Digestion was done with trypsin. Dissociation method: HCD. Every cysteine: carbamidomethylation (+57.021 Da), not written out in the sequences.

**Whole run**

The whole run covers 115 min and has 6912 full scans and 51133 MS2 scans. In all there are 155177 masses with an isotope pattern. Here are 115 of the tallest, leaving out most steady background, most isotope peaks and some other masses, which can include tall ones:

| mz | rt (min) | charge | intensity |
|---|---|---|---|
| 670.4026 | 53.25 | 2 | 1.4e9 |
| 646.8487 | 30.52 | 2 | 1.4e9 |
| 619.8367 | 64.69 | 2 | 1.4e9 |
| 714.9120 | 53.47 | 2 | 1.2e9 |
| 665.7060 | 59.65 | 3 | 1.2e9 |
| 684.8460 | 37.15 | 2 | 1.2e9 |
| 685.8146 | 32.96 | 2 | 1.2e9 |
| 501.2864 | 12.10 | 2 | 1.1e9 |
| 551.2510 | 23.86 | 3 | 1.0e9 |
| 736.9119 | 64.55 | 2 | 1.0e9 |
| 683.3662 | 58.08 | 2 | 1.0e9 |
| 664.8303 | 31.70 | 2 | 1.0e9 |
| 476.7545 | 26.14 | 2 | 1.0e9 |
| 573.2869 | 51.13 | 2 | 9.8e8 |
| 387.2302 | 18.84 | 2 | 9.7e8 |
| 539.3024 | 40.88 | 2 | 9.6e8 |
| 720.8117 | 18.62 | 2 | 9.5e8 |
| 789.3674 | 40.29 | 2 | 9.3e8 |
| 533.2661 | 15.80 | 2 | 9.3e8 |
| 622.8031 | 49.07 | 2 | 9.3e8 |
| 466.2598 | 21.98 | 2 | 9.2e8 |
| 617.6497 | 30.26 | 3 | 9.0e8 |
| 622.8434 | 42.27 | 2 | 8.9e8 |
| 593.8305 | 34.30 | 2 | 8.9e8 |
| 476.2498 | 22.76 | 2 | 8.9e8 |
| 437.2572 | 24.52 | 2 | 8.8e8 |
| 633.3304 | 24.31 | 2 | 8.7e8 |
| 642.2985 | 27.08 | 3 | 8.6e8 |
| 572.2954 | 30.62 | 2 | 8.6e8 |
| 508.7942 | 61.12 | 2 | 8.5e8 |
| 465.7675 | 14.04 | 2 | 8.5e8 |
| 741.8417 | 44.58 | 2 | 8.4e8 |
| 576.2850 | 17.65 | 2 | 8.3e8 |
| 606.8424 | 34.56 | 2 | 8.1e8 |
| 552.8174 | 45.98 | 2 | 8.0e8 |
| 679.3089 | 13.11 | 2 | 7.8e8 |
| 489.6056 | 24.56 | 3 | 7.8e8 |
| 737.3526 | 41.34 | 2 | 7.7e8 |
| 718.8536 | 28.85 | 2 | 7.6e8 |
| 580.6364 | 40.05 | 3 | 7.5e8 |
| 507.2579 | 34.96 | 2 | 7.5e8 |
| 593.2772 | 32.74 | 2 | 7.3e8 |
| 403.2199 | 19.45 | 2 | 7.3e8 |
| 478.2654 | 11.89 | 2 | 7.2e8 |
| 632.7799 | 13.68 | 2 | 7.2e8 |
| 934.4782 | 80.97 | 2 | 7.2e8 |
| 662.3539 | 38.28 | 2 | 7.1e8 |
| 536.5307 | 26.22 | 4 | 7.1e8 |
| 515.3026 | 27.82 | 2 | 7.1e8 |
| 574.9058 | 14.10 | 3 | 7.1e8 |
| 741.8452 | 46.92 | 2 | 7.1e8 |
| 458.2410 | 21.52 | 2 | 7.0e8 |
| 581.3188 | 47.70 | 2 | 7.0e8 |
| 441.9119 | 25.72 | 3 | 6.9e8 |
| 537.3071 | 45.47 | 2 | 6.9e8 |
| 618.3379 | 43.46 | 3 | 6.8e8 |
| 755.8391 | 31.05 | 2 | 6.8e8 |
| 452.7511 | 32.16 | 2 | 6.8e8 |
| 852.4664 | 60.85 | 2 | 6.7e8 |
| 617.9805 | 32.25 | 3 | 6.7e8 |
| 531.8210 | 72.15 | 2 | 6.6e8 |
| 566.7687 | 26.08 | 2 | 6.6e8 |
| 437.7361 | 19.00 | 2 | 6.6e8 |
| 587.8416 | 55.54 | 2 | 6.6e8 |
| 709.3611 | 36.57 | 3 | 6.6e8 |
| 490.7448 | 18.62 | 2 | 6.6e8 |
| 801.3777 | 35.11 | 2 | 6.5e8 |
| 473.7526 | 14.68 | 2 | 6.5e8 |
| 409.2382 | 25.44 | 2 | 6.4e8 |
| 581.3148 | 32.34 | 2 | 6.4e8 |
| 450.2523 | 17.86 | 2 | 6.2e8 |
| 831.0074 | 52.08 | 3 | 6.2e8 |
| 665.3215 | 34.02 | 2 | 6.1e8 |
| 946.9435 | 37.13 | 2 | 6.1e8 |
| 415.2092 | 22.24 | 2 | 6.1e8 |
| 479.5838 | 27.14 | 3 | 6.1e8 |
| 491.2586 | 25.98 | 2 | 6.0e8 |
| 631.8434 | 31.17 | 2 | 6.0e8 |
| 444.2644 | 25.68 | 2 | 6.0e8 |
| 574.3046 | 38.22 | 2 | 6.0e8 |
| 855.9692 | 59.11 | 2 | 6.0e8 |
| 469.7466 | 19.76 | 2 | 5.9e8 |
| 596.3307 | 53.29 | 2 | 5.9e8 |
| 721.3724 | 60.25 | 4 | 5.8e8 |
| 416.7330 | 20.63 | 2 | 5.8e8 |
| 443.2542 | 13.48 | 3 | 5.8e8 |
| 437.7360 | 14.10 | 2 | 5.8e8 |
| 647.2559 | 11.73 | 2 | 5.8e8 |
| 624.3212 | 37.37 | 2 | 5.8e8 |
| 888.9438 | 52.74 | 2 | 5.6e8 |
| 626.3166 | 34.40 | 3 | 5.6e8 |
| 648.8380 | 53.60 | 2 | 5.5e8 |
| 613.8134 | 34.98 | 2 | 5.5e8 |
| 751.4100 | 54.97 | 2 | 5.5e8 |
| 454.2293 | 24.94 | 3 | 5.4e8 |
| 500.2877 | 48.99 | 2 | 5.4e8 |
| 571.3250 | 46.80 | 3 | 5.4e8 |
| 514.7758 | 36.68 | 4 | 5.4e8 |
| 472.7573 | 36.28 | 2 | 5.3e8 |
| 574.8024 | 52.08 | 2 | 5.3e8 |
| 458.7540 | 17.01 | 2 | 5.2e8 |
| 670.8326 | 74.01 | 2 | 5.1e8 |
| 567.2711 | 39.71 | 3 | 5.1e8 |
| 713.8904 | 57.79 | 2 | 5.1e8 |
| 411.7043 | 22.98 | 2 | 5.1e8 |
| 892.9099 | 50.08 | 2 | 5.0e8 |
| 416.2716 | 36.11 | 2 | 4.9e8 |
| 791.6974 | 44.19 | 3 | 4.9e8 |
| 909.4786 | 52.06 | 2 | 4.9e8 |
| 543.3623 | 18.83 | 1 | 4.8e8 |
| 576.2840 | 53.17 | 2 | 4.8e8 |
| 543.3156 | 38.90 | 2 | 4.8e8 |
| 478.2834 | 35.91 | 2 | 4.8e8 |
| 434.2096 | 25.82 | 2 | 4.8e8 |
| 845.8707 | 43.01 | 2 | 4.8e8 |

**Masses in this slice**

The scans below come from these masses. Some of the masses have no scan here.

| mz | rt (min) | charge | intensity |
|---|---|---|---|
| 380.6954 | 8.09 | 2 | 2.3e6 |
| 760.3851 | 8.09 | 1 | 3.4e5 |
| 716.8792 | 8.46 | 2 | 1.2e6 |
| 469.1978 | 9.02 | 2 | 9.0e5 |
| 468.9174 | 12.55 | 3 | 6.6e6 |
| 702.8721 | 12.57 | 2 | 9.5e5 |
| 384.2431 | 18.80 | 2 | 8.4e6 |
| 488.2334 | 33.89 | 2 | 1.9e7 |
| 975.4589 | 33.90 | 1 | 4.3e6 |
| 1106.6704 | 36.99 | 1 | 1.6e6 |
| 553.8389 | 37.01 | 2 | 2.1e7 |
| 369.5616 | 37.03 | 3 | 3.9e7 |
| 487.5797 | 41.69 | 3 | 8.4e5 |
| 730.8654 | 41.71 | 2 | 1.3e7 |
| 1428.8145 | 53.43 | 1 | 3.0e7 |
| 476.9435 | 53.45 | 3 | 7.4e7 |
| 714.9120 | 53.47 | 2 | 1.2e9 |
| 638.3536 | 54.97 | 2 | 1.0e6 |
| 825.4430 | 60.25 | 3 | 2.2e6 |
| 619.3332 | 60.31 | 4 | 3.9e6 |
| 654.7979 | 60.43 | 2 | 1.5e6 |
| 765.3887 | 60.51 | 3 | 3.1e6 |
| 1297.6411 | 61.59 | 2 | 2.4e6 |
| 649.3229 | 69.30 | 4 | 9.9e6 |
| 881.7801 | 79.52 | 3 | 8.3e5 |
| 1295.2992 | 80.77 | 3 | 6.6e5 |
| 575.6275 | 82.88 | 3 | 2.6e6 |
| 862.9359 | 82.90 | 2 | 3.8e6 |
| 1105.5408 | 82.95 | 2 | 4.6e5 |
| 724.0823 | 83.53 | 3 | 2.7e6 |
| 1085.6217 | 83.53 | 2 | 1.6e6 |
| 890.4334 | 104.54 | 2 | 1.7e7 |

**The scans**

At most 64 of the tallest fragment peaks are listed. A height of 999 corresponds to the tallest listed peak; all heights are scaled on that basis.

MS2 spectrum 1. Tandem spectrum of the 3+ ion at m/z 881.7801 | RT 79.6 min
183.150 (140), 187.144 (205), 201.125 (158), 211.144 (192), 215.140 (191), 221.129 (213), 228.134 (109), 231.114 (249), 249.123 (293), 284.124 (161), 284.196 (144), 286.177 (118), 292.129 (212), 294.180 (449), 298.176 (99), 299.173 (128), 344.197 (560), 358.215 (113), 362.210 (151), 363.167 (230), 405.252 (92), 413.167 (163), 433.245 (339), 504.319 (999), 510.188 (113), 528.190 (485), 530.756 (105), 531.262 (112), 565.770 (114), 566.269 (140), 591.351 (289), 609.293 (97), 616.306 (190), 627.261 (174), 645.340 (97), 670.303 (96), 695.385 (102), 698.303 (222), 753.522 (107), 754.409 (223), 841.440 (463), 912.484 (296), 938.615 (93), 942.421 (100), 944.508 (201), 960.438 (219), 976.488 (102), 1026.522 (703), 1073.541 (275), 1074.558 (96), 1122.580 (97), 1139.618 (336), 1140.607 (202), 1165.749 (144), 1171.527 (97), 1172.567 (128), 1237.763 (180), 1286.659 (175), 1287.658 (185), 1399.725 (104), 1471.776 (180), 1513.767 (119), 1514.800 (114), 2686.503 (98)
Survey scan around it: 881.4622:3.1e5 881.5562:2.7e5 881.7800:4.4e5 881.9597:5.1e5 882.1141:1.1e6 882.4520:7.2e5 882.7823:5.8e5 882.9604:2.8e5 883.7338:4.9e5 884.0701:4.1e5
Ranked matches: {"FTIAPDAEDVASSSLLNASYSPLFK": "very strong"}
Identified fragments: internal-PL-CO (183.150) | internal-TI-CO (187.144) | internal-SL (201.125) | internal-PL (211.144) | internal-TI (215.140) | a2 (221.129) | internal-LN (228.134) | b2-H2O (231.114) | b2 (249.123) | internal-APD (284.124) | internal-TIA (286.177) | y2 (294.180) | internal-SPL (298.176) | internal-LNA (299.173) | b3-H2O (344.197) | internal-PLF (358.215) | b3 (362.210) | a4 (405.252) | internal-PDAE (413.167) | b4 (433.245) | y4 (504.319) | internal-PDAED (528.190) | y5 (591.351) | internal-PDAEDV (627.261) | y6 (754.409) | y7 (841.440) | y8 (912.484) | b9-H2O (942.421) | b9 (960.438) | y9 (1026.522) | y10-NH3 (1122.580) | y10 (1139.618) | y14 (1513.767)

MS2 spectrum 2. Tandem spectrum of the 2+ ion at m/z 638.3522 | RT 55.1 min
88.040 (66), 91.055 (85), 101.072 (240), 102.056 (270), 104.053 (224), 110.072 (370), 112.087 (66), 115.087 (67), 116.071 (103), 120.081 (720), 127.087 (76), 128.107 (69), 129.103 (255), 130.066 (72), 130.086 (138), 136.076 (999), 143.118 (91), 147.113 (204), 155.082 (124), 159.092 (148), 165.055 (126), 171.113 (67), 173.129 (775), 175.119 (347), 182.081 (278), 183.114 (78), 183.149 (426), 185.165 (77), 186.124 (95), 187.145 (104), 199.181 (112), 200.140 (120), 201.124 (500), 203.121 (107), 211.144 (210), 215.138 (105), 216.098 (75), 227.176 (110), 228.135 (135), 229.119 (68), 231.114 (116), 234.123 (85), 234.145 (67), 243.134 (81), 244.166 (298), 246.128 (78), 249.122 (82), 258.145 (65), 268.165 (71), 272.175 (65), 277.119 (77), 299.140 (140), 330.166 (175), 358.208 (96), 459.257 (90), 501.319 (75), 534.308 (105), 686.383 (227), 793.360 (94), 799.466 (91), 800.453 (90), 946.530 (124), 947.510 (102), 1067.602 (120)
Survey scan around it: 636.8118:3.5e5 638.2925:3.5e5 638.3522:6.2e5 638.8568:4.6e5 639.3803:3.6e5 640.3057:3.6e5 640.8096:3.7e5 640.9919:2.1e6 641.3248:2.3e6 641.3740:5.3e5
Ranked matches: {"SLEFLNITNPK": "very strong"}
Identified fragments: immonium E (102.056) | immonium F (120.081) | y1-H2O (129.103) | y1-NH3 (130.086) | y1 (147.113) | a2 (173.129) | b2-H2O (183.114) | b2 (201.124) | y2 (244.166) | b3 (330.166) | y3 (358.208) | y4 (459.257) | y6 (686.383) | y7 (799.466) | y8 (946.530)

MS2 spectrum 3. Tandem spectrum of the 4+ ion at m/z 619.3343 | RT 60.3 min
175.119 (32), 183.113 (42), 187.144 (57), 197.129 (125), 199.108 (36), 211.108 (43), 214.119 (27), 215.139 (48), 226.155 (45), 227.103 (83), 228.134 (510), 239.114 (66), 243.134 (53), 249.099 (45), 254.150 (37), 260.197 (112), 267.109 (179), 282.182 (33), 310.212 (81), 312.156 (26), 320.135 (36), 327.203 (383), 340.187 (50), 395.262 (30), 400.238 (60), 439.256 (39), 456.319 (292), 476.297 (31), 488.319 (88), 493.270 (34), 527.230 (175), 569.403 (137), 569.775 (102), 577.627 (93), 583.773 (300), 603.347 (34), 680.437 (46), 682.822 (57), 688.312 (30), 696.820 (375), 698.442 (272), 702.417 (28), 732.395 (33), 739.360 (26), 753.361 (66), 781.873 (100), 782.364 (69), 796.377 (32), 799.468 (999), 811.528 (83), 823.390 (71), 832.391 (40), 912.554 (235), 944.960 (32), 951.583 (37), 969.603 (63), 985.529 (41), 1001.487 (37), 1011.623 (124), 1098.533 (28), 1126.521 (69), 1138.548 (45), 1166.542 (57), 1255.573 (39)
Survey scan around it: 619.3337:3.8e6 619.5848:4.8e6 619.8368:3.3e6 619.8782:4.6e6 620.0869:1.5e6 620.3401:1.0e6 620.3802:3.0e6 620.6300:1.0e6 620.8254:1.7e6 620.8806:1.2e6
Ranked matches: {"HEANTSRPCIPELGTIELPVIK": "very strong"}
Identified fragments: internal-TI-CO (187.144) | internal-PV (197.129) | internal-PE-CO (199.108) | internal-TI (215.139) | internal-PE (227.103) | a2 (239.114) | internal-EL (243.134) | b2-H2O (249.099) | y2 (260.197) | b2 (267.109) | internal-LPV (310.212) | b3-H2O (320.135) | internal-IPE (340.187) | internal-ELPV (439.256) | y4 (456.319) | y9-H2O²⁺ (476.297) | b9²⁺ (527.230) | y5 (569.403) | b10²⁺ (583.773) | y6-H2O (680.437) | b12-NH3²⁺ (688.312) | b12²⁺ (696.820) | y6 (698.442) | b13²⁺ (753.361) | b14²⁺ (781.873) | b7 (796.377) | y7 (811.528) | b15-H2O²⁺ (823.390) | b15²⁺ (832.391) | y9-H2O (951.583) | y9 (969.603) | b18-NH3²⁺ (1001.487) | a10 (1138.548) | b10 (1166.542)

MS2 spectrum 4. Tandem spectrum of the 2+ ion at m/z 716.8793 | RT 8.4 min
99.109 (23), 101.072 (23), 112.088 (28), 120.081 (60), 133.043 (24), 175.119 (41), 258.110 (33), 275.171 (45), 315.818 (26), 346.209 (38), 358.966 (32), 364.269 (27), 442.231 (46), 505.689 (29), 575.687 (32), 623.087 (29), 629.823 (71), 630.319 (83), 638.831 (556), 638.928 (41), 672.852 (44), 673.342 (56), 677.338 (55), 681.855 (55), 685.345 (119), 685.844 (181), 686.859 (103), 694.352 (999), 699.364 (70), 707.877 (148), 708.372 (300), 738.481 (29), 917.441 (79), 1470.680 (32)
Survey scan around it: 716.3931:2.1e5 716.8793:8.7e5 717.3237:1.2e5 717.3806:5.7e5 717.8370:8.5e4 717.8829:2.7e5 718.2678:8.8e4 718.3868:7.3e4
Ranked matches: unidentified

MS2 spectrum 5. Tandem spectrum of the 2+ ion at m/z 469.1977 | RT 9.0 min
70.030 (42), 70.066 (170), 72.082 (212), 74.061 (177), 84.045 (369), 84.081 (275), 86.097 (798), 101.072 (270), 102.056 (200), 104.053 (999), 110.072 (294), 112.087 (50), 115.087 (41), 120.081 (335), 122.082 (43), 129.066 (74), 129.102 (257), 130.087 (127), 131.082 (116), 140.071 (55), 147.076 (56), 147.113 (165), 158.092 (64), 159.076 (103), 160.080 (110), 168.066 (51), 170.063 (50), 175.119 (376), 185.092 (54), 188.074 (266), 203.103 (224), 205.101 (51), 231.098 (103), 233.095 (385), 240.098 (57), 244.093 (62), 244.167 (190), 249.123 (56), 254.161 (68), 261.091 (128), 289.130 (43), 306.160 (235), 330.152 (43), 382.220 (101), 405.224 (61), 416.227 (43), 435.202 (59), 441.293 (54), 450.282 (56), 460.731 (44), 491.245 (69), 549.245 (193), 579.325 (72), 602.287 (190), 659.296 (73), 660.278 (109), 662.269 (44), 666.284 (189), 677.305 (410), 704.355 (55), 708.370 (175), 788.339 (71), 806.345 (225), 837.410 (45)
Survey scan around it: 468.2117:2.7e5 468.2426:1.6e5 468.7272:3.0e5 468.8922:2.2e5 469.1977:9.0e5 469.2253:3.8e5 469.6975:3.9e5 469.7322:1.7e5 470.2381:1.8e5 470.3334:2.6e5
Ranked matches: {"MEQNEMR": "very strong"}
Identified fragments: immonium E-H2O (84.045) | immonium Q (101.072) | immonium E (102.056) | immonium M (104.053) | immonium R-NH3 (112.087) | y1-NH3 (158.092) | y1 (175.119) | a2 (233.095) | b2 (261.091) | y2-NH3 (289.130) | y2 (306.160) | y5-H2O²⁺ (330.152) | y3 (435.202) | y4 (549.245) | y5-H2O (659.296) | y5-NH3 (660.278) | y5 (677.305) | y6-H2O (788.339) | y6 (806.345)

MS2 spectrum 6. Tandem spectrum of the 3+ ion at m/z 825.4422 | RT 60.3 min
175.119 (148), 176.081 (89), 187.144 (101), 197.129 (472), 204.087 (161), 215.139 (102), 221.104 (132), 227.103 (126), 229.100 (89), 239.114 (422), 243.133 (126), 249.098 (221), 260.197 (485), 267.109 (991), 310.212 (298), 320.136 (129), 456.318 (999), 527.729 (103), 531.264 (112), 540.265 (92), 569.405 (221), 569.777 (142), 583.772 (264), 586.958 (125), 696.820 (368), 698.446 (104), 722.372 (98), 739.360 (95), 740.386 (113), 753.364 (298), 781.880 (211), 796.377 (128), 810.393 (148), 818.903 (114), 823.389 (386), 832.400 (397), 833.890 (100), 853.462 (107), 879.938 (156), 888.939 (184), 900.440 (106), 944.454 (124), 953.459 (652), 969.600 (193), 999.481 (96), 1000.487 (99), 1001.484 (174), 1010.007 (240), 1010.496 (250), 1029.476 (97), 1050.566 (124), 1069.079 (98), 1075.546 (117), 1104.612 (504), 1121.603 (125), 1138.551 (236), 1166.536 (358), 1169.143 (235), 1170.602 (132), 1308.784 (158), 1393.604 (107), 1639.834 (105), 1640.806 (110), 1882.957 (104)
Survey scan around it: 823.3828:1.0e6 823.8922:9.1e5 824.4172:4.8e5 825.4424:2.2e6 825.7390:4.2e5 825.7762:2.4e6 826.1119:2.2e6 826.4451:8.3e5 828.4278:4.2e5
The same neutral mass as scan 3, at another charge and at about the same time. Recurring here: scan 3's b13²⁺, b14²⁺, b15²⁺, y2, y4, y5, y6 and y9.
Ranked matches: {"HEANTSRPCIPELGTIELPVIK": "very strong"}
Identified fragments: internal-TI-CO (187.144) | internal-PV (197.129) | internal-TI (215.139) | internal-PE (227.103) | a2 (239.114) | internal-EL (243.133) | b2-H2O (249.098) | y2 (260.197) | b2 (267.109) | internal-LPV (310.212) | b3-H2O (320.136) | y4 (456.318) | y5 (569.405) | b10²⁺ (583.772) | b12²⁺ (696.820) | y6 (698.446) | b13²⁺ (753.364) | b14²⁺ (781.880) | b7 (796.377) | b15-H2O²⁺ (823.389) | b15²⁺ (832.400) | b16-H2O²⁺ (879.938) | b16²⁺ (888.939) | b17-H2O²⁺ (944.454) | b17²⁺ (953.459) | y9 (969.600) | b18-NH3²⁺ (1001.484) | b18²⁺ (1010.007) | y19²⁺ (1069.079) | y20²⁺ (1104.612) | a10 (1138.551) | b10 (1166.536) | y21²⁺ (1169.143) | y12 (1308.784)

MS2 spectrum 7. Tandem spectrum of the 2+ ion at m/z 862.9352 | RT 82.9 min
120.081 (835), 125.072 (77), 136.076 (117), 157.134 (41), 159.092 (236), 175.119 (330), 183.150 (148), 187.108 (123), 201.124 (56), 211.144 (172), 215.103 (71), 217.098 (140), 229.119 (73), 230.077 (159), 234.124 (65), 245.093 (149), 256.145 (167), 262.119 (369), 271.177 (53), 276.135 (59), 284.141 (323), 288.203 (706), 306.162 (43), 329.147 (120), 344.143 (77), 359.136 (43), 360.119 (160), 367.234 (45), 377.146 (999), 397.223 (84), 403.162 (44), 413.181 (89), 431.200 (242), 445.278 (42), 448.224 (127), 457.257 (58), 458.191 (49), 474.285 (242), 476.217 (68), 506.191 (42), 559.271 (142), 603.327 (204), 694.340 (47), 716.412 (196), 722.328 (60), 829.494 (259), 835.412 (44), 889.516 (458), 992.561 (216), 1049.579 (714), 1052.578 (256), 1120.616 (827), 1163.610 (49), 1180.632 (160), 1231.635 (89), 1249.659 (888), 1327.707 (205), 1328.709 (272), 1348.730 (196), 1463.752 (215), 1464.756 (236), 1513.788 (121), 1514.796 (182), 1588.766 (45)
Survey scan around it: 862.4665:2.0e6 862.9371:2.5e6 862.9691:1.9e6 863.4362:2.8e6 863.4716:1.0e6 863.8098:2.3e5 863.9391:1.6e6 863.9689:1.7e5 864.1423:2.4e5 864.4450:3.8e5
Ranked matches: {"FNDVEAGYLLEWIR": "very strong"}
Identified fragments: immonium F (120.081) | immonium Y (136.076) | immonium W (159.092) | y1 (175.119) | internal-DV-CO (187.108) | internal-VE-CO (201.124) | internal-DV (215.103) | internal-VE (229.119) | internal-ND (230.077) | a2 (234.124) | b2-NH3 (245.093) | b2 (262.119) | y2-NH3 (271.177) | y2 (288.203) | internal-NDV (329.147) | internal-DVE (344.143) | b3-H2O (359.136) | b3-NH3 (360.119) | b3 (377.146) | y3-NH3 (457.257) | internal-NDVE (458.191) | y3 (474.285) | b4 (476.217) | y4 (603.327) | y5 (716.412) | y6 (829.494) | y7 (992.561) | y8 (1049.579) | y9 (1120.616) | y10 (1249.659) | y11 (1348.730) | y12 (1463.752) | y12 13C (1464.756)
Probable second peptide in the scan: IPWFQYPIIYDIR [z=2] - b2 (211.144) | b3 (397.223) | b6 (835.412) | y7 (889.516) | y8 (1052.578) | y9 (1180.632) | y10 (1327.707) | y11 (1513.788)

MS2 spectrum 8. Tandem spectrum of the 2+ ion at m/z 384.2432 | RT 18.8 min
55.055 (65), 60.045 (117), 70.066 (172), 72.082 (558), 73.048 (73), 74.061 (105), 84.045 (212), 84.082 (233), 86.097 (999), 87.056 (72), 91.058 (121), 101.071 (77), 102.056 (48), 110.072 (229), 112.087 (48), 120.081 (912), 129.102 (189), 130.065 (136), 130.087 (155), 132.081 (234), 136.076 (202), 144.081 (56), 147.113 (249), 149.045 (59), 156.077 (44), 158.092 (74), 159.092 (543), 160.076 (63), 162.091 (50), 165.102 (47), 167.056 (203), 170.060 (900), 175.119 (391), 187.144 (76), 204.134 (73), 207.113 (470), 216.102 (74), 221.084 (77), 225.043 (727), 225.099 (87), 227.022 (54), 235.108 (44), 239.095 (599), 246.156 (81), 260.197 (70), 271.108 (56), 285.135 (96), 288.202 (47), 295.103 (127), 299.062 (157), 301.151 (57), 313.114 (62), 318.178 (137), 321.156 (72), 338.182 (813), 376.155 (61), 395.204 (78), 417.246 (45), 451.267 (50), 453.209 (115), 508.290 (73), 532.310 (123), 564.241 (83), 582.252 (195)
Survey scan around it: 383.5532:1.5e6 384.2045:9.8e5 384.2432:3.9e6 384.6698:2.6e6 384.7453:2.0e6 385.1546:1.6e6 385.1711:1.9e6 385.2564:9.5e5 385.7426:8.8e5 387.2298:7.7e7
Ranked matches: {"VHTGILK": "weak", "ASVHLLK": "very weak"}
Identified fragments for the first candidate: immonium V (72.082) | immonium T (74.061) | immonium K-NH3 (84.082) | immonium L/I (86.097) | immonium H (110.072) | y1-H2O (129.102) | y1-NH3 (130.087) | y1 (147.113) | y2 (260.197) | b3 (338.182) | b4 (395.204) | b5 (508.290)

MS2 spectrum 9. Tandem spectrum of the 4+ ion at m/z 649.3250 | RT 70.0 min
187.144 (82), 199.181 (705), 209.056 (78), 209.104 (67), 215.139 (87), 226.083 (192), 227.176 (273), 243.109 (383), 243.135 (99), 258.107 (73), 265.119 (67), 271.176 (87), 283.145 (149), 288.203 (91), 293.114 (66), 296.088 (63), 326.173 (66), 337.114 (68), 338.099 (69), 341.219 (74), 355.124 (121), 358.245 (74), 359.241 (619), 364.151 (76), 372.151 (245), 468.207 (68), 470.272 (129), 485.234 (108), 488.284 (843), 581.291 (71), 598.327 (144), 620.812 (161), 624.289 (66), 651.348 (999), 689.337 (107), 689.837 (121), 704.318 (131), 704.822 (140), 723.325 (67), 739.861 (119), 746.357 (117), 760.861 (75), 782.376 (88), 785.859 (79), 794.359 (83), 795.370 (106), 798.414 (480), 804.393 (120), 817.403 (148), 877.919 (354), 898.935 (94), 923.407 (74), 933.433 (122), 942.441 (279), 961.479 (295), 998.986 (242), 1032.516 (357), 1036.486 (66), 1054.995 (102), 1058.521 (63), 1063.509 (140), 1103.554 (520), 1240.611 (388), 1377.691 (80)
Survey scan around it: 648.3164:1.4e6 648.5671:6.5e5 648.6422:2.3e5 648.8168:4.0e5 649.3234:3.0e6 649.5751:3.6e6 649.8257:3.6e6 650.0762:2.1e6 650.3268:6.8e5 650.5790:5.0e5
Ranked matches: {"LLNQELEFETHHAAYFYEAIR": "very strong"}
Identified fragments: a2 (199.181) | internal-HA (209.104) | internal-EL-CO (215.139) | b2 (227.176) | internal-NQ (243.109) | internal-EL (243.135) | internal-QE (258.107) | internal-YE-CO (265.119) | y2-NH3 (271.176) | y2 (288.203) | internal-YE (293.114) | y5²⁺ (326.173) | b3 (341.219) | y3 (359.241) | internal-YEA (364.151) | internal-NQE (372.151) | y4-H2O (470.272) | internal-LNQE (485.234) | y4 (488.284) | b5-NH3 (581.291) | y10²⁺ (620.812) | y5 (651.348) | y11²⁺ (689.337) | y11²⁺ 13C (689.837) | y12²⁺ (739.861) | y6 (798.414) | b14²⁺ (817.403) | y14²⁺ (877.919) | b15²⁺ (898.935) | y15-H2O²⁺ (933.433) | y15²⁺ (942.441) | y7 (961.479) | y16²⁺ (998.986) | y8 (1032.516) | y17-NH3²⁺ (1054.995) | y17²⁺ (1063.509) | y9 (1103.554) | y10 (1240.611)

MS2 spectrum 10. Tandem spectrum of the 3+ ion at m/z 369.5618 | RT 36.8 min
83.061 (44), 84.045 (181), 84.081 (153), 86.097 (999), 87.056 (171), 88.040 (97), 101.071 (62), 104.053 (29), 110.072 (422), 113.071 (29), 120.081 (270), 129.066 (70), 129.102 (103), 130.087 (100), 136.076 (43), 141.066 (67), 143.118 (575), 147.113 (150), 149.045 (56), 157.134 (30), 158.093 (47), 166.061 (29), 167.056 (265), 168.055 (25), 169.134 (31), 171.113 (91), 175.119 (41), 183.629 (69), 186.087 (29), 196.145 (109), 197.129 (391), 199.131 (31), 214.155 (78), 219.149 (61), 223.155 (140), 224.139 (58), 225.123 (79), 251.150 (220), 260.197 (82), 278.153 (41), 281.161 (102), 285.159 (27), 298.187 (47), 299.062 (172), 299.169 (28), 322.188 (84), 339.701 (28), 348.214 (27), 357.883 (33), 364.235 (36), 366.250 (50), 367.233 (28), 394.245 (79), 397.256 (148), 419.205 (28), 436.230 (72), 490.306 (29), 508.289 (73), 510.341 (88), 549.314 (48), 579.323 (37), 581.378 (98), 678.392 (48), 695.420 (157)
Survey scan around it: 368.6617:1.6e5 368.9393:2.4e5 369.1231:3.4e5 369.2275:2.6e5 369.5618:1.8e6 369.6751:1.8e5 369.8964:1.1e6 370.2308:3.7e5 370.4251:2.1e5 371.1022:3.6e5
Ranked matches: {"QLGINALHIK": "very strong"}
Identified fragments: immonium Q-NH3 (84.045) | immonium K-NH3 (84.081) | immonium L/I (86.097) | immonium N (87.056) | a1 (101.071) | immonium H (110.072) | y1-H2O (129.102) | y1-NH3 (130.087) | internal-LG-CO (143.118) | y1 (147.113) | internal-NA-CO (158.093) | internal-LG (171.113) | internal-NA (186.087) | y3²⁺ (199.131) | a2 (214.155) | internal-LH-CO (223.155) | b2-H2O (224.139) | b2-NH3 (225.123) | internal-LH (251.150) | y2 (260.197) | b3-H2O (281.161) | b3 (299.169) | internal-ALH (322.188) | y6-NH3²⁺ (339.701) | y6²⁺ (348.214) | internal-LHI (364.235) | b4-H2O (394.245) | y3 (397.256) | internal-NALH (436.230) | b5-H2O (508.289) | y4 (510.341) | b6-H2O (579.323) | y5 (581.378) | y6-NH3 (678.392) | y6 (695.420)

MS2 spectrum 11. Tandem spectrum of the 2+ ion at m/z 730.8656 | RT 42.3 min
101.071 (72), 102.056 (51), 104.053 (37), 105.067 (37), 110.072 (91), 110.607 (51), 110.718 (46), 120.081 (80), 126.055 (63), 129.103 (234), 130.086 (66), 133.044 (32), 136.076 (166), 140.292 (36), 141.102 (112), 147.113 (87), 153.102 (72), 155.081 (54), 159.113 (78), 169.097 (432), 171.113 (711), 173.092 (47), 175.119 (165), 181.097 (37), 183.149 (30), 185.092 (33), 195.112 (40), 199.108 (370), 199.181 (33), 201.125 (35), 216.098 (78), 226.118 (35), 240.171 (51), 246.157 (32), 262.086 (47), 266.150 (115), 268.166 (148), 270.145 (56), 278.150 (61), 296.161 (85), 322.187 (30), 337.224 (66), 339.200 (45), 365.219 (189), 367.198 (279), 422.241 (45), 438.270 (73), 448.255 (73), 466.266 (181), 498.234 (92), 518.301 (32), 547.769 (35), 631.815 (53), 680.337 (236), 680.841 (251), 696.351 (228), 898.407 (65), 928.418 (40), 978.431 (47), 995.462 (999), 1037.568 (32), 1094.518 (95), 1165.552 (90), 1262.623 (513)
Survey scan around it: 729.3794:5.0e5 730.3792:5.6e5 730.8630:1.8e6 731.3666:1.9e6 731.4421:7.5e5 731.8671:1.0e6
Ranked matches: {"TPPAVPSDFCTIR": "very strong"}
Identified fragments: immonium F (120.081) | immonium C(cam) (133.044) | internal-PA-CO (141.102) | internal-PA (169.097) | a2 (171.113) | y1 (175.119) | b2-H2O (181.097) | internal-PS (185.092) | internal-PP (195.112) | b2 (199.108) | internal-CT (262.086) | internal-PPA (266.150) | a3 (268.166) | b3-H2O (278.150) | b3 (296.161) | a4 (339.200) | internal-PPAV (365.219) | b4 (367.198) | a5 (438.270) | b5-H2O (448.255) | b5 (466.266) | y8²⁺ (498.234) | y9²⁺ (547.769) | y11²⁺ (631.815) | y12²⁺ (680.337) | y12²⁺ 13C (680.841) | y5 (696.351) | y7 (898.407) | y8-NH3 (978.431) | y8 (995.462) | y11 (1262.623)

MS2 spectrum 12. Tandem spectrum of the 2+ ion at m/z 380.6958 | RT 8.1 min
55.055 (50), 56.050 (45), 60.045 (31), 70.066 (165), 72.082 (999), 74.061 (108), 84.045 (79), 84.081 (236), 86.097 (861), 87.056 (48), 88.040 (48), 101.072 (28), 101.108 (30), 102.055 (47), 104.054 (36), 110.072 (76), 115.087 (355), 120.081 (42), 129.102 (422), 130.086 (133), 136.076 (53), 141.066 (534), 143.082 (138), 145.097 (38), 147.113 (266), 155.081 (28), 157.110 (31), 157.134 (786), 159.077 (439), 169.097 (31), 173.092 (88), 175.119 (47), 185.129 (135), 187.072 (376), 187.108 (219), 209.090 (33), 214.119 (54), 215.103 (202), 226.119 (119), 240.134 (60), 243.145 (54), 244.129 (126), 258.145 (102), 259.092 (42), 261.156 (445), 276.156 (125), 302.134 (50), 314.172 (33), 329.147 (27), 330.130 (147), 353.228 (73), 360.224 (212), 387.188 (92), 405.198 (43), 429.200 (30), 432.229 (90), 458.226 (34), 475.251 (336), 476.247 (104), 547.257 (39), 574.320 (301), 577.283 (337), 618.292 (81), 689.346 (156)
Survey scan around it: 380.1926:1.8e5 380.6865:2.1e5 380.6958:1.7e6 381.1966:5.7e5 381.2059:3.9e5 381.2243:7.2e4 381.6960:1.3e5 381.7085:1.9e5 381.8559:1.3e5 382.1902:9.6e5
Ranked matches: {"ADVDVNK": "very strong"}
Identified fragments: immonium V (72.082) | immonium K-NH3 (84.081) | immonium N (87.056) | immonium D (88.040) | immonium K (101.108) | y1-H2O (129.102) | y1-NH3 (130.086) | y1 (147.113) | a2 (159.077) | b2 (187.072) | y2-H2O (243.145) | y2-NH3 (244.129) | a3 (258.145) | y2 (261.156) | internal-VDV (314.172) | internal-DVN (329.147) | internal-DVD (330.130) | y3 (360.224) | internal-DVDV (429.200) | y4-NH3 (458.226) | y4 (475.251) | y5 (574.320) | y6 (689.346)

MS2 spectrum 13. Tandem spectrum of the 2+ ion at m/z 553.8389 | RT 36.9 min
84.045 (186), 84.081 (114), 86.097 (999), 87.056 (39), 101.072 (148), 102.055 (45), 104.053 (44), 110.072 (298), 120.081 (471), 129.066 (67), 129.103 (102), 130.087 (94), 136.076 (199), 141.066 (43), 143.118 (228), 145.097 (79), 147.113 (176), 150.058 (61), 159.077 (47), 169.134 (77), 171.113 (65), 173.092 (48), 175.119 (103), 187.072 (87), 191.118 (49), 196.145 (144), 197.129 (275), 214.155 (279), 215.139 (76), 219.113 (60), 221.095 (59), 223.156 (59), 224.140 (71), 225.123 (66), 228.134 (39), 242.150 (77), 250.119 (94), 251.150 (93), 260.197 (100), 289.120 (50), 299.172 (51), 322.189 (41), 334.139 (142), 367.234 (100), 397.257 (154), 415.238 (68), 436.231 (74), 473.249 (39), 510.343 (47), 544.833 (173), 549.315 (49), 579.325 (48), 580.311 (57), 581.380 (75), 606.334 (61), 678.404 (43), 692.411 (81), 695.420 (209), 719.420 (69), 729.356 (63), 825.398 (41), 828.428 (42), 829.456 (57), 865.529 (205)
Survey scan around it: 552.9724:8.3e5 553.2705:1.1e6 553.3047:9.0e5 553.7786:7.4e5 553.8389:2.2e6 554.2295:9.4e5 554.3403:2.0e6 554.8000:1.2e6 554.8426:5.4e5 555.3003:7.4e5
Same neutral mass as scan 10, at another charge and at about the same time. The peaks in common include that scan's b3, y1, y2, y3, y4, y5 and y6.
Ranked matches: {"QLGINALHIK": "very strong"}
Identified fragments: immonium Q-NH3 (84.045) | immonium K-NH3 (84.081) | immonium L/I (86.097) | immonium N (87.056) | a1 (101.072) | immonium H (110.072) | y1-H2O (129.103) | y1-NH3 (130.087) | internal-LG-CO (143.118) | y1 (147.113) | internal-LG (171.113) | a2 (214.155) | internal-LH-CO (223.156) | b2-H2O (224.140) | b2-NH3 (225.123) | internal-IN (228.134) | b2 (242.150) | internal-LH (251.150) | y2 (260.197) | b3 (299.172) | internal-ALH (322.189) | y3 (397.257) | b8-H2O²⁺ (415.238) | internal-NALH (436.231) | y4 (510.343) | p-H2O²⁺ (544.833) | b6-H2O (579.325) | b6-NH3 (580.311) | y5 (581.380) | b7-H2O (692.411) | y6 (695.420) | y8 (865.529)

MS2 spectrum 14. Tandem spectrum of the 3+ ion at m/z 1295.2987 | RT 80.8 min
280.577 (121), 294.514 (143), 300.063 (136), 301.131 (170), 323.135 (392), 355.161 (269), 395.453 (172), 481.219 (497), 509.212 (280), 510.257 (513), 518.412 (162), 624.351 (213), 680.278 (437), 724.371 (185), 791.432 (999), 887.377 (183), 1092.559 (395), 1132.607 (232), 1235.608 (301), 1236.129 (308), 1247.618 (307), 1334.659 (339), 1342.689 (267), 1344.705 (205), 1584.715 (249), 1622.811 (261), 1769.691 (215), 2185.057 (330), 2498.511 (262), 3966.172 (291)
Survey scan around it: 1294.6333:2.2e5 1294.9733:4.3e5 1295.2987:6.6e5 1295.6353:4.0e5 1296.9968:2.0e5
Ranked matches: {"EPNWNGPQEFTIGVEPIFQNHLSDNNLPAISFEK as its M+2 isotope": "very weak", "EPNWNGPQEFTIGVEPIFQN[+0.9840]HLSDNNLPAISFEK as its M+1 isotope": "very weak", "EPNWNGPQ[+0.9840]EFTIGVEPIFQNHLSDNNLPAISFEK as its M+1 isotope": "very weak", "EPNWN[+0.9840]GPQEFTIGVEPIFQNHLSDNNLPAISFEK as its M+1 isotope": "very weak"}
Identified fragments for the first candidate: internal-NW (301.131) | b3-H2O (323.135) | internal-PQE (355.161) | b4-H2O (509.212) | y4 (510.257) | b6-H2O (680.278) | y13²⁺ (724.371) | y7 (791.432) | y19²⁺ (1092.559) | y10 (1132.607) | y11 (1247.618) | y12 (1334.659)

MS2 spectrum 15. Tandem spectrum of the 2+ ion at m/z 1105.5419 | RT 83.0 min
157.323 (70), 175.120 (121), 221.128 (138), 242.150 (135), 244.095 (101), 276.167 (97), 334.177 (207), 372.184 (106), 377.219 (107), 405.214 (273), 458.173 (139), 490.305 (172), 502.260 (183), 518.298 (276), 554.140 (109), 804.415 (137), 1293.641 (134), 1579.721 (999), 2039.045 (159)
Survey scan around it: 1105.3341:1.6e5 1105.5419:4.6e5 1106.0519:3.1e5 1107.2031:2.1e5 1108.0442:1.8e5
Ranked matches: {"AIGYLIPLMDAEYASYYTR": "strong"}
Identified fragments: y1 (175.120) | b3 (242.150) | y2 (276.167) | internal-IGY (334.177) | a4 (377.219) | b4 (405.214) | a5 (490.305) | b5 (518.298) | y13 (1579.721)

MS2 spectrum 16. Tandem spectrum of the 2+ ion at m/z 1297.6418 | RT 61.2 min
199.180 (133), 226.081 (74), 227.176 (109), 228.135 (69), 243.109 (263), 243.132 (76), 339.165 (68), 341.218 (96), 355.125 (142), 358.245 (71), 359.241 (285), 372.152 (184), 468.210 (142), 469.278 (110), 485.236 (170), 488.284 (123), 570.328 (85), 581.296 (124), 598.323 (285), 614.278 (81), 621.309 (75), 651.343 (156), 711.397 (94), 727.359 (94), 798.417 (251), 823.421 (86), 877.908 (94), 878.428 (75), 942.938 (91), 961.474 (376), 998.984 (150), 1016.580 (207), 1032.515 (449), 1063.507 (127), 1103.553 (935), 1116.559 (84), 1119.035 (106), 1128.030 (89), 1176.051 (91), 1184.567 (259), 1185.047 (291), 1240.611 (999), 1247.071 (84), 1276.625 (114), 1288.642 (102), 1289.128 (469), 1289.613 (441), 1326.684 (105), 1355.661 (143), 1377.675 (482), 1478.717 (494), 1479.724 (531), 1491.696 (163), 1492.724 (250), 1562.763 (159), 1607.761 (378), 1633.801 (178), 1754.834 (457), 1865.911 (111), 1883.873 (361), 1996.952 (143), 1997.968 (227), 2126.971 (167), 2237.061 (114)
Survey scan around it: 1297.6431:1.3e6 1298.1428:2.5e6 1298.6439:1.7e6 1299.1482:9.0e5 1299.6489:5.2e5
The same neutral mass as scan 9, at another charge, but 9 min earlier. Shared peaks include that scan's y6, y7, y8, y9, y10, y14²⁺, y16²⁺ and y17²⁺.
Ranked matches: {"LLNQELEFETHHAAYFYEAIR": "very strong"}
Identified fragments: a2 (199.180) | b2 (227.176) | internal-LN (228.135) | internal-NQ (243.109) | internal-EL (243.132) | b3 (341.218) | y3 (359.241) | internal-NQE (372.152) | b4 (469.278) | internal-LNQE (485.236) | y4 (488.284) | a5 (570.328) | b5-NH3 (581.296) | b5 (598.323) | y5 (651.343) | b6 (711.397) | y6 (798.417) | b7-NH3 (823.421) | y14²⁺ (877.908) | y7 (961.474) | y16²⁺ (998.984) | y8 (1032.515) | y17²⁺ (1063.507) | y9 (1103.553) | b9 (1116.559) | y18-NH3²⁺ (1119.035) | y19-NH3²⁺ (1176.051) | y19²⁺ (1184.567) | y10 (1240.611) | p-H2O²⁺ (1288.642) | p-NH3²⁺ (1289.128) | y11 (1377.675) | y12 (1478.717) | y12 13C (1479.724) | b13 (1562.763) | y13 (1607.761) | b14 (1633.801) | y14 (1754.834) | y15 (1883.873) | y16 (1996.952) | y16 13C (1997.968) | y18-NH3 (2237.061)

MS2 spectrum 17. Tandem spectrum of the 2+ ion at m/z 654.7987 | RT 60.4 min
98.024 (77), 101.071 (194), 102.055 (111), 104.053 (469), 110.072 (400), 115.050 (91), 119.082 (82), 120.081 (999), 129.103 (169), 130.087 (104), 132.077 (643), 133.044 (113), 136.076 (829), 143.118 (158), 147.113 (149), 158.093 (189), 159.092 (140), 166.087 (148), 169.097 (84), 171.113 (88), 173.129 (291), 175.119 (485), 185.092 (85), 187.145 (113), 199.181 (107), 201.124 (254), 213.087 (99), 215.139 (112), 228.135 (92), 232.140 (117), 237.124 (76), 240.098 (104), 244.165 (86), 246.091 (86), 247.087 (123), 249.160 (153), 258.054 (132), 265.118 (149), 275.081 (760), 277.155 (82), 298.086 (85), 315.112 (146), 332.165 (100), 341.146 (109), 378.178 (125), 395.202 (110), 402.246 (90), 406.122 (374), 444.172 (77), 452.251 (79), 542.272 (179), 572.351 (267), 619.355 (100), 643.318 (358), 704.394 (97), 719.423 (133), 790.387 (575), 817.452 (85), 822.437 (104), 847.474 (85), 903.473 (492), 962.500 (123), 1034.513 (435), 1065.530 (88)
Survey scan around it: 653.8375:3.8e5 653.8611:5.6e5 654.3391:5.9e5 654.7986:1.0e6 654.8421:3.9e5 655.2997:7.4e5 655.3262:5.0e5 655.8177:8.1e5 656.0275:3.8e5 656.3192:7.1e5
Ranked matches: {"NCMLFTFYGR": "very strong"}
Identified fragments: immonium M (104.053) | immonium F (120.081) | immonium C(cam) (133.044) | immonium Y (136.076) | y1-NH3 (158.093) | y1 (175.119) | y2 (232.140) | a2 (247.087) | b2-NH3 (258.054) | b2 (275.081) | y3-NH3 (378.178) | y3 (395.202) | b3 (406.122) | y4 (542.272) | y5 (643.318) | y6 (790.387) | y7 (903.473) | y8 (1034.513)

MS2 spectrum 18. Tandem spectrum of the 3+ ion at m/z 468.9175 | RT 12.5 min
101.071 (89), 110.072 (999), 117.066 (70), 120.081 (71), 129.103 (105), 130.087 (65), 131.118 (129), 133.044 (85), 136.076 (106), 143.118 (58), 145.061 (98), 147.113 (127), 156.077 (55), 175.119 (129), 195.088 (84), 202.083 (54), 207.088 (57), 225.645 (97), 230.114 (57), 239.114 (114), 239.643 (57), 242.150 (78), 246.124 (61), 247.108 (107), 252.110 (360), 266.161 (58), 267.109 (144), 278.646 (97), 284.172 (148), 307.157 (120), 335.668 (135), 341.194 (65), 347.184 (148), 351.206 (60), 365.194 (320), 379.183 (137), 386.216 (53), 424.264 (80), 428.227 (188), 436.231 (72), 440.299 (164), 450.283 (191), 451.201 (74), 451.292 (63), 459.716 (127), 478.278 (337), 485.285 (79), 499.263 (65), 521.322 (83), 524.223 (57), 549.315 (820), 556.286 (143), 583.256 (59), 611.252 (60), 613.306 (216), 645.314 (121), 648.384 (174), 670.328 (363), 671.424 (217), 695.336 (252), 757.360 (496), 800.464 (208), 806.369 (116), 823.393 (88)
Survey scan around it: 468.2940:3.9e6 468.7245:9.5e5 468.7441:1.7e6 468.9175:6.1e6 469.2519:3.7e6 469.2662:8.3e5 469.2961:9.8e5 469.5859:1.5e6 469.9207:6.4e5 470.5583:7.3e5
Ranked matches: {"HNLIAVSGGGASGHK": "very strong"}
Identified fragments: immonium H (110.072) | internal-SG-CO (117.066) | y1-H2O (129.103) | y1-NH3 (130.087) | internal-SG (145.061) | y1 (147.113) | internal-GH (195.088) | internal-SGG (202.083) | b4²⁺ (239.643) | b2 (252.110) | y2-H2O (266.161) | y6²⁺ (278.646) | y2 (284.172) | y7²⁺ (307.157) | y8²⁺ (335.668) | y3 (341.194) | b3-H2O (347.184) | b3 (365.194) | y9²⁺ (379.183) | y4 (428.227) | a4 (450.283) | b4 (478.278) | y5 (499.263) | a5 (521.322) | b5 (549.315) | y6 (556.286) | y7 (613.306) | b6 (648.384) | y8 (670.328) | y9 (757.360)

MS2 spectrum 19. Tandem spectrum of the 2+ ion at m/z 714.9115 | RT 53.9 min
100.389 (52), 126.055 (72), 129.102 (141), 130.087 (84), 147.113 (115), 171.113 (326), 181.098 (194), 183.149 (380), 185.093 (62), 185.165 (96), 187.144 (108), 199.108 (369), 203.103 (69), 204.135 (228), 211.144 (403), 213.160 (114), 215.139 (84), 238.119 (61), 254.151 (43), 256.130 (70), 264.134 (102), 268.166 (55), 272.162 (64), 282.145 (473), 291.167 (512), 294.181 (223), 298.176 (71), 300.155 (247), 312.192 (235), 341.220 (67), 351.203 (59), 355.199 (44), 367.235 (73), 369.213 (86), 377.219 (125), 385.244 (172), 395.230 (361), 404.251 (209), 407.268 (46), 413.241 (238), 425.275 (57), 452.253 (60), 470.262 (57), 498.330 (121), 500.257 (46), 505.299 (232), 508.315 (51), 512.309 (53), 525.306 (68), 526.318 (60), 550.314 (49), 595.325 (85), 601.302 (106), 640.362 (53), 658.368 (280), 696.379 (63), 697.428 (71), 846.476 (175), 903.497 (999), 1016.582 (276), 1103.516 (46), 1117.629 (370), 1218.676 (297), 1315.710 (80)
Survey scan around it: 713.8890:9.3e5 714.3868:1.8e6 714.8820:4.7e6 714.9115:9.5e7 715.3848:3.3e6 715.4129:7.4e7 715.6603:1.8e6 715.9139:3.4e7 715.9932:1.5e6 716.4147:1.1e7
Ranked matches: {"IPTTIGMPLTISGK": "very strong"}
Identified fragments: y1-H2O (129.102) | y1-NH3 (130.087) | y1 (147.113) | internal-IG (171.113) | internal-PT-H2O (181.098) | a2 (183.149) | internal-TT-H2O (185.093) | internal-TI-CO (187.144) | internal-PT (199.108) | internal-TT (203.103) | y2 (204.135) | b2 (211.144) | internal-TI (215.139) | internal-TIG-H2O (254.151) | internal-TIG (272.162) | internal-PTT-H2O (282.145) | y3 (291.167) | b3-H2O (294.181) | internal-PTT (300.155) | b3 (312.192) | a4 (385.244) | b4-H2O (395.230) | y4 (404.251) | b4 (413.241) | internal-PLTI (425.275) | y9²⁺ (452.253) | internal-PTTIG (470.262) | y5 (505.299) | b5-H2O (508.315) | internal-PLTIS (512.309) | y11-H2O²⁺ (550.314) | internal-PTTIGM (601.302) | y13²⁺ (658.368) | b7-H2O (696.379) | y7-H2O (697.428) | y8 (846.476) | y9 (903.497) | y10 (1016.582) | y11 (1117.629) | y12 (1218.676)

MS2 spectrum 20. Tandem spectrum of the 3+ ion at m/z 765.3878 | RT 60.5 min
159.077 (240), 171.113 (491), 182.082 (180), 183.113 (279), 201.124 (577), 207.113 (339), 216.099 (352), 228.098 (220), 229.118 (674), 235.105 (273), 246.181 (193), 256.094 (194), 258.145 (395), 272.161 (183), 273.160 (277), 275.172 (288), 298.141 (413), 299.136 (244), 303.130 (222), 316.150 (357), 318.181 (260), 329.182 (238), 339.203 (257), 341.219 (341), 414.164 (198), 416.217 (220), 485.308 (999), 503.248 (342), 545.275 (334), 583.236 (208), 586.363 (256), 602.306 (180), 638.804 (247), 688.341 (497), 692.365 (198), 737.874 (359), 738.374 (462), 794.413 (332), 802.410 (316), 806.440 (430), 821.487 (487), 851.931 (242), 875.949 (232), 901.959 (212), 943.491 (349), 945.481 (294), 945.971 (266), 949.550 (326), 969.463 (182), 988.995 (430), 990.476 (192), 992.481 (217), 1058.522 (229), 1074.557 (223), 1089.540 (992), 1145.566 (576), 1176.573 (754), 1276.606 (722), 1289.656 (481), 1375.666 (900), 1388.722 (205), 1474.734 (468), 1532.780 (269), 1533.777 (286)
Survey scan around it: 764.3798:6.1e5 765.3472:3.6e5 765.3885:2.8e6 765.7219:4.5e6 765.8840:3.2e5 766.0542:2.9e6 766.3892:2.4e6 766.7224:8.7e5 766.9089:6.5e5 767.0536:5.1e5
Ranked matches: {"GLFSSTNLVVMSDHGYTPLQK": "very strong"}
Identified fragments: b2 (171.113) | internal-TN (216.099) | y2-NH3 (258.145) | y2 (275.172) | internal-STN (303.130) | b3 (318.181) | internal-TNL (329.182) | internal-PLQ (339.203) | internal-STNL (416.217) | y4 (485.308) | y5 (586.363) | y11²⁺ (638.804) | y12²⁺ (688.341) | y13²⁺ (737.874) | y13²⁺ 13C (738.374) | y14²⁺ (794.413) | b8-H2O (802.410) | y7 (806.440) | y16²⁺ (901.959) | y8 (943.491) | y17²⁺ (945.481) | y18²⁺ (988.995) | y9 (1058.522) | y10 (1145.566) | y11 (1276.606) | y12 (1375.666) | y13 (1474.734)

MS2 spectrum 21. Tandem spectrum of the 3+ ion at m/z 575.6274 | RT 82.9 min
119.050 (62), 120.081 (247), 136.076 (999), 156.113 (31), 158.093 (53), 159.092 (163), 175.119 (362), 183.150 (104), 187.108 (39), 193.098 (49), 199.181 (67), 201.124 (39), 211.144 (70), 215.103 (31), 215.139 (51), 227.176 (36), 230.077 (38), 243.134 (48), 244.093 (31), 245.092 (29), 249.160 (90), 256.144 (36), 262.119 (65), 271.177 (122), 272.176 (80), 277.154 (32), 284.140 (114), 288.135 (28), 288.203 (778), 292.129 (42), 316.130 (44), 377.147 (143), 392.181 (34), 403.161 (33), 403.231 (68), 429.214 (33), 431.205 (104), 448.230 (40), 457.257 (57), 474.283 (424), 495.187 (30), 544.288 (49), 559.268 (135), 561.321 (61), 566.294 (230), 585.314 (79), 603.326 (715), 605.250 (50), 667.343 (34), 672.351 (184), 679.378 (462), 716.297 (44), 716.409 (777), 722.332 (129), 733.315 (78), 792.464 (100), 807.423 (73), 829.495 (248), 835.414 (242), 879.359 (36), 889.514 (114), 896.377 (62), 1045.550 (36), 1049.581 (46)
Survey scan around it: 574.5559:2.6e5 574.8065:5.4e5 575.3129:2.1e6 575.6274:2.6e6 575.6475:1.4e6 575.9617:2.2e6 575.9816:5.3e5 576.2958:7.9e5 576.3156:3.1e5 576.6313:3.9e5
Same neutral mass as scan 7, at another charge and at about the same time. Shared peaks include that scan's b3, y1, y2, y3, y4, y5, y6 and y8.
Ranked matches: {"FNDVEAGYLLEWIR": "very strong"}
Identified fragments: immonium F (120.081) | immonium Y (136.076) | y1-NH3 (158.093) | immonium W (159.092) | y1 (175.119) | internal-DV-CO (187.108) | internal-LL-CO (199.181) | internal-DV (215.103) | internal-LE-CO (215.139) | internal-LL (227.176) | internal-ND (230.077) | internal-LE (243.134) | b2-NH3 (245.092) | internal-YL-CO (249.160) | b2 (262.119) | y2-NH3 (271.177) | internal-YL (277.154) | internal-EW-CO (288.135) | y2 (288.203) | internal-AGY (292.129) | internal-EW (316.130) | b3 (377.147) | internal-LEW (429.214) | y3-NH3 (457.257) | y3 (474.283) | y4-H2O (585.314) | y4 (603.326) | b7-NH3 (716.297) | y5 (716.409) | b7 (733.315) | y6 (829.495) | b8-NH3 (879.359) | b8 (896.377) | y8 (1049.581)

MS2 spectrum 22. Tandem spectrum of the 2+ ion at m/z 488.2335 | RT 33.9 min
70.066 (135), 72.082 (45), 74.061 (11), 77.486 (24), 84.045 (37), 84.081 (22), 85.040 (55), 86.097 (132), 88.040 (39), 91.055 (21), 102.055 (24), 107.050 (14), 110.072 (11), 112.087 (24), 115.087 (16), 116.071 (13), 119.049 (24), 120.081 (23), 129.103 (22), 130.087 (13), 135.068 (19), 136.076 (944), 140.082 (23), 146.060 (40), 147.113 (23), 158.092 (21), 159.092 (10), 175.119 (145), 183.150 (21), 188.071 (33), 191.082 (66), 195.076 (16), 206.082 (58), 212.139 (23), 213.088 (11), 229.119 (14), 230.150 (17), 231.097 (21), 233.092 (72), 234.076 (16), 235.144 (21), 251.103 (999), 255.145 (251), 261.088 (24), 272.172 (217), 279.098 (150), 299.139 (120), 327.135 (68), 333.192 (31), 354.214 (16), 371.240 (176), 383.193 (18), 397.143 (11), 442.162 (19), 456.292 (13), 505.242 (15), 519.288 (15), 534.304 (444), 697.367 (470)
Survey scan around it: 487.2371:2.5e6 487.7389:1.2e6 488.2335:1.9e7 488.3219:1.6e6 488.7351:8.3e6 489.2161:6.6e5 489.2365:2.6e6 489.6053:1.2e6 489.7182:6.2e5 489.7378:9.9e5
Ranked matches: {"DYYYVPR": "very strong"}
Identified fragments: immonium P (70.066) | immonium V (72.082) | a1 (88.040) | immonium R-NH3 (112.087) | immonium Y (136.076) | y1-NH3 (158.092) | y1 (175.119) | a2 (251.103) | y2-NH3 (255.145) | b2-H2O (261.088) | y2 (272.172) | b2 (279.098) | internal-YY-CO (299.139) | internal-YY (327.135) | y3-NH3 (354.214) | y3 (371.240) | b3 (442.162) | y4 (534.304) | y5 (697.367)

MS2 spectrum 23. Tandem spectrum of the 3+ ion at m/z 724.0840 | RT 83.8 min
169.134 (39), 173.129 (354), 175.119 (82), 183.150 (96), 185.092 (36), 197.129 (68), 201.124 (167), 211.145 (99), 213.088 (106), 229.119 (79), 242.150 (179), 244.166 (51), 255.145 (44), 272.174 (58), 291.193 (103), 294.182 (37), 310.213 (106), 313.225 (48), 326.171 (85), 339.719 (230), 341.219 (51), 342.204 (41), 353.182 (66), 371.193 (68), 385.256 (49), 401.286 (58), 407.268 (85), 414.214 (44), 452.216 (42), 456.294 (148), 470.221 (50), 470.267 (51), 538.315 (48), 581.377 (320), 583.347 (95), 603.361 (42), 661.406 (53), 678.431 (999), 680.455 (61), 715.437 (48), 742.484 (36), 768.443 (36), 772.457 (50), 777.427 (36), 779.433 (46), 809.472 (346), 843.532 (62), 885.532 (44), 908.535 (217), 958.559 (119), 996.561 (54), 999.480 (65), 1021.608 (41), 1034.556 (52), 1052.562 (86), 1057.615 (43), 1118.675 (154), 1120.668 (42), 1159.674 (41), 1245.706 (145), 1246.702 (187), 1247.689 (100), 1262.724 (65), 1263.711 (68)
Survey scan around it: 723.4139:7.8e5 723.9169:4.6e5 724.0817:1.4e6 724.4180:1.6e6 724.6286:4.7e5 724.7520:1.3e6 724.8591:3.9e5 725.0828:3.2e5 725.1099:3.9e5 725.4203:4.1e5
Ranked matches: {"AGLVELPDLGSPLVMPPVLPR": "very strong"}
Identified fragments: internal-PV-CO (169.134) | y1 (175.119) | internal-LP-CO (183.150) | internal-SP (185.092) | internal-PV (197.129) | internal-LP (211.145) | internal-PD (213.088) | internal-VE (229.119) | b3 (242.150) | y2-NH3 (255.145) | y2 (272.174) | y5²⁺ (291.193) | internal-PPV (294.182) | internal-PLV (310.213) | a4 (313.225) | internal-LPD (326.171) | y6²⁺ (339.719) | b4 (341.219) | internal-LVE (342.204) | y3 (385.256) | internal-PPVL (407.268) | b5 (470.267) | y5 (581.377) | b6 (583.347) | y11²⁺ (603.361) | y6-NH3 (661.406) | y6 (678.431) | y7 (809.472) | y8 (908.535) | b11-H2O (1034.556) | b11 (1052.562) | y10 (1118.675) | y12-NH3 (1245.706) | y12-NH3 13C (1246.702)
Probable second peptide in the scan: TVSTVDTLLDLLR [z=2] - b2 (201.124) | y3 (401.286) | y6 (742.484) | y7 (843.532) | y8 (958.559)

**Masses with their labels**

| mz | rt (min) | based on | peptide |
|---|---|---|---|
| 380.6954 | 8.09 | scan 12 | ADVDVNK |
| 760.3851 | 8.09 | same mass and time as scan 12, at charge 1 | ADVDVNK |
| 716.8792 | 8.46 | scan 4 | no label |
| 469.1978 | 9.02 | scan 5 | MEQNEMR |
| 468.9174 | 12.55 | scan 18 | HNLIAVSGGGASGHK |
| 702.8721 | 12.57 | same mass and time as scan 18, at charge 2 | HNLIAVSGGGASGHK |
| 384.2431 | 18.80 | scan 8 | VHTGILK (uncertain) |
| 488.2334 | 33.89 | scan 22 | DYYYVPR |
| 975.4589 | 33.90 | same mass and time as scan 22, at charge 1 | DYYYVPR |
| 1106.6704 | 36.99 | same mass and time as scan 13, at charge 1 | QLGINALHIK |
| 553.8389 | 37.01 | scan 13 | QLGINALHIK |
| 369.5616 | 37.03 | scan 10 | QLGINALHIK |
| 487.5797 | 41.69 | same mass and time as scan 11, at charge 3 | TPPAVPSDFCTIR |
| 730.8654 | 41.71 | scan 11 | TPPAVPSDFCTIR |
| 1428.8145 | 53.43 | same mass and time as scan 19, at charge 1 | IPTTIGMPLTISGK |
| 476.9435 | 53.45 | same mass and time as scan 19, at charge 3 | IPTTIGMPLTISGK |
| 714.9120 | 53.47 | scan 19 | IPTTIGMPLTISGK |
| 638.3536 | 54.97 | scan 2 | SLEFLNITNPK |
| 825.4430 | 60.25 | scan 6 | HEANTSRPCIPELGTIELPVIK |
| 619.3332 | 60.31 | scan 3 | HEANTSRPCIPELGTIELPVIK |
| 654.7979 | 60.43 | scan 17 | NCMLFTFYGR |
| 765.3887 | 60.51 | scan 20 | GLFSSTNLVVMSDHGYTPLQK |
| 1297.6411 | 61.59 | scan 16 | LLNQELEFETHHAAYFYEAIR |
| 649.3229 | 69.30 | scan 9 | LLNQELEFETHHAAYFYEAIR |
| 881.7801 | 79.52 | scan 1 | FTIAPDAEDVASSSLLNASYSPLFK |
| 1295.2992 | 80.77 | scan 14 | EPNWNGPQEFTIGVEPIFQNHLSDNNLPAISFEK as its M+2 isotope (only a guess) |
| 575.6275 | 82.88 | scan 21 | FNDVEAGYLLEWIR |
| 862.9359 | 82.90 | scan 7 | FNDVEAGYLLEWIR |
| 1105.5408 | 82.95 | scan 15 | AIGYLIPLMDAEYASYYTR |
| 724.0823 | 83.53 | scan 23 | AGLVELPDLGSPLVMPPVLPR |
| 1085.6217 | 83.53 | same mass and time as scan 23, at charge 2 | AGLVELPDLGSPLVMPPVLPR |
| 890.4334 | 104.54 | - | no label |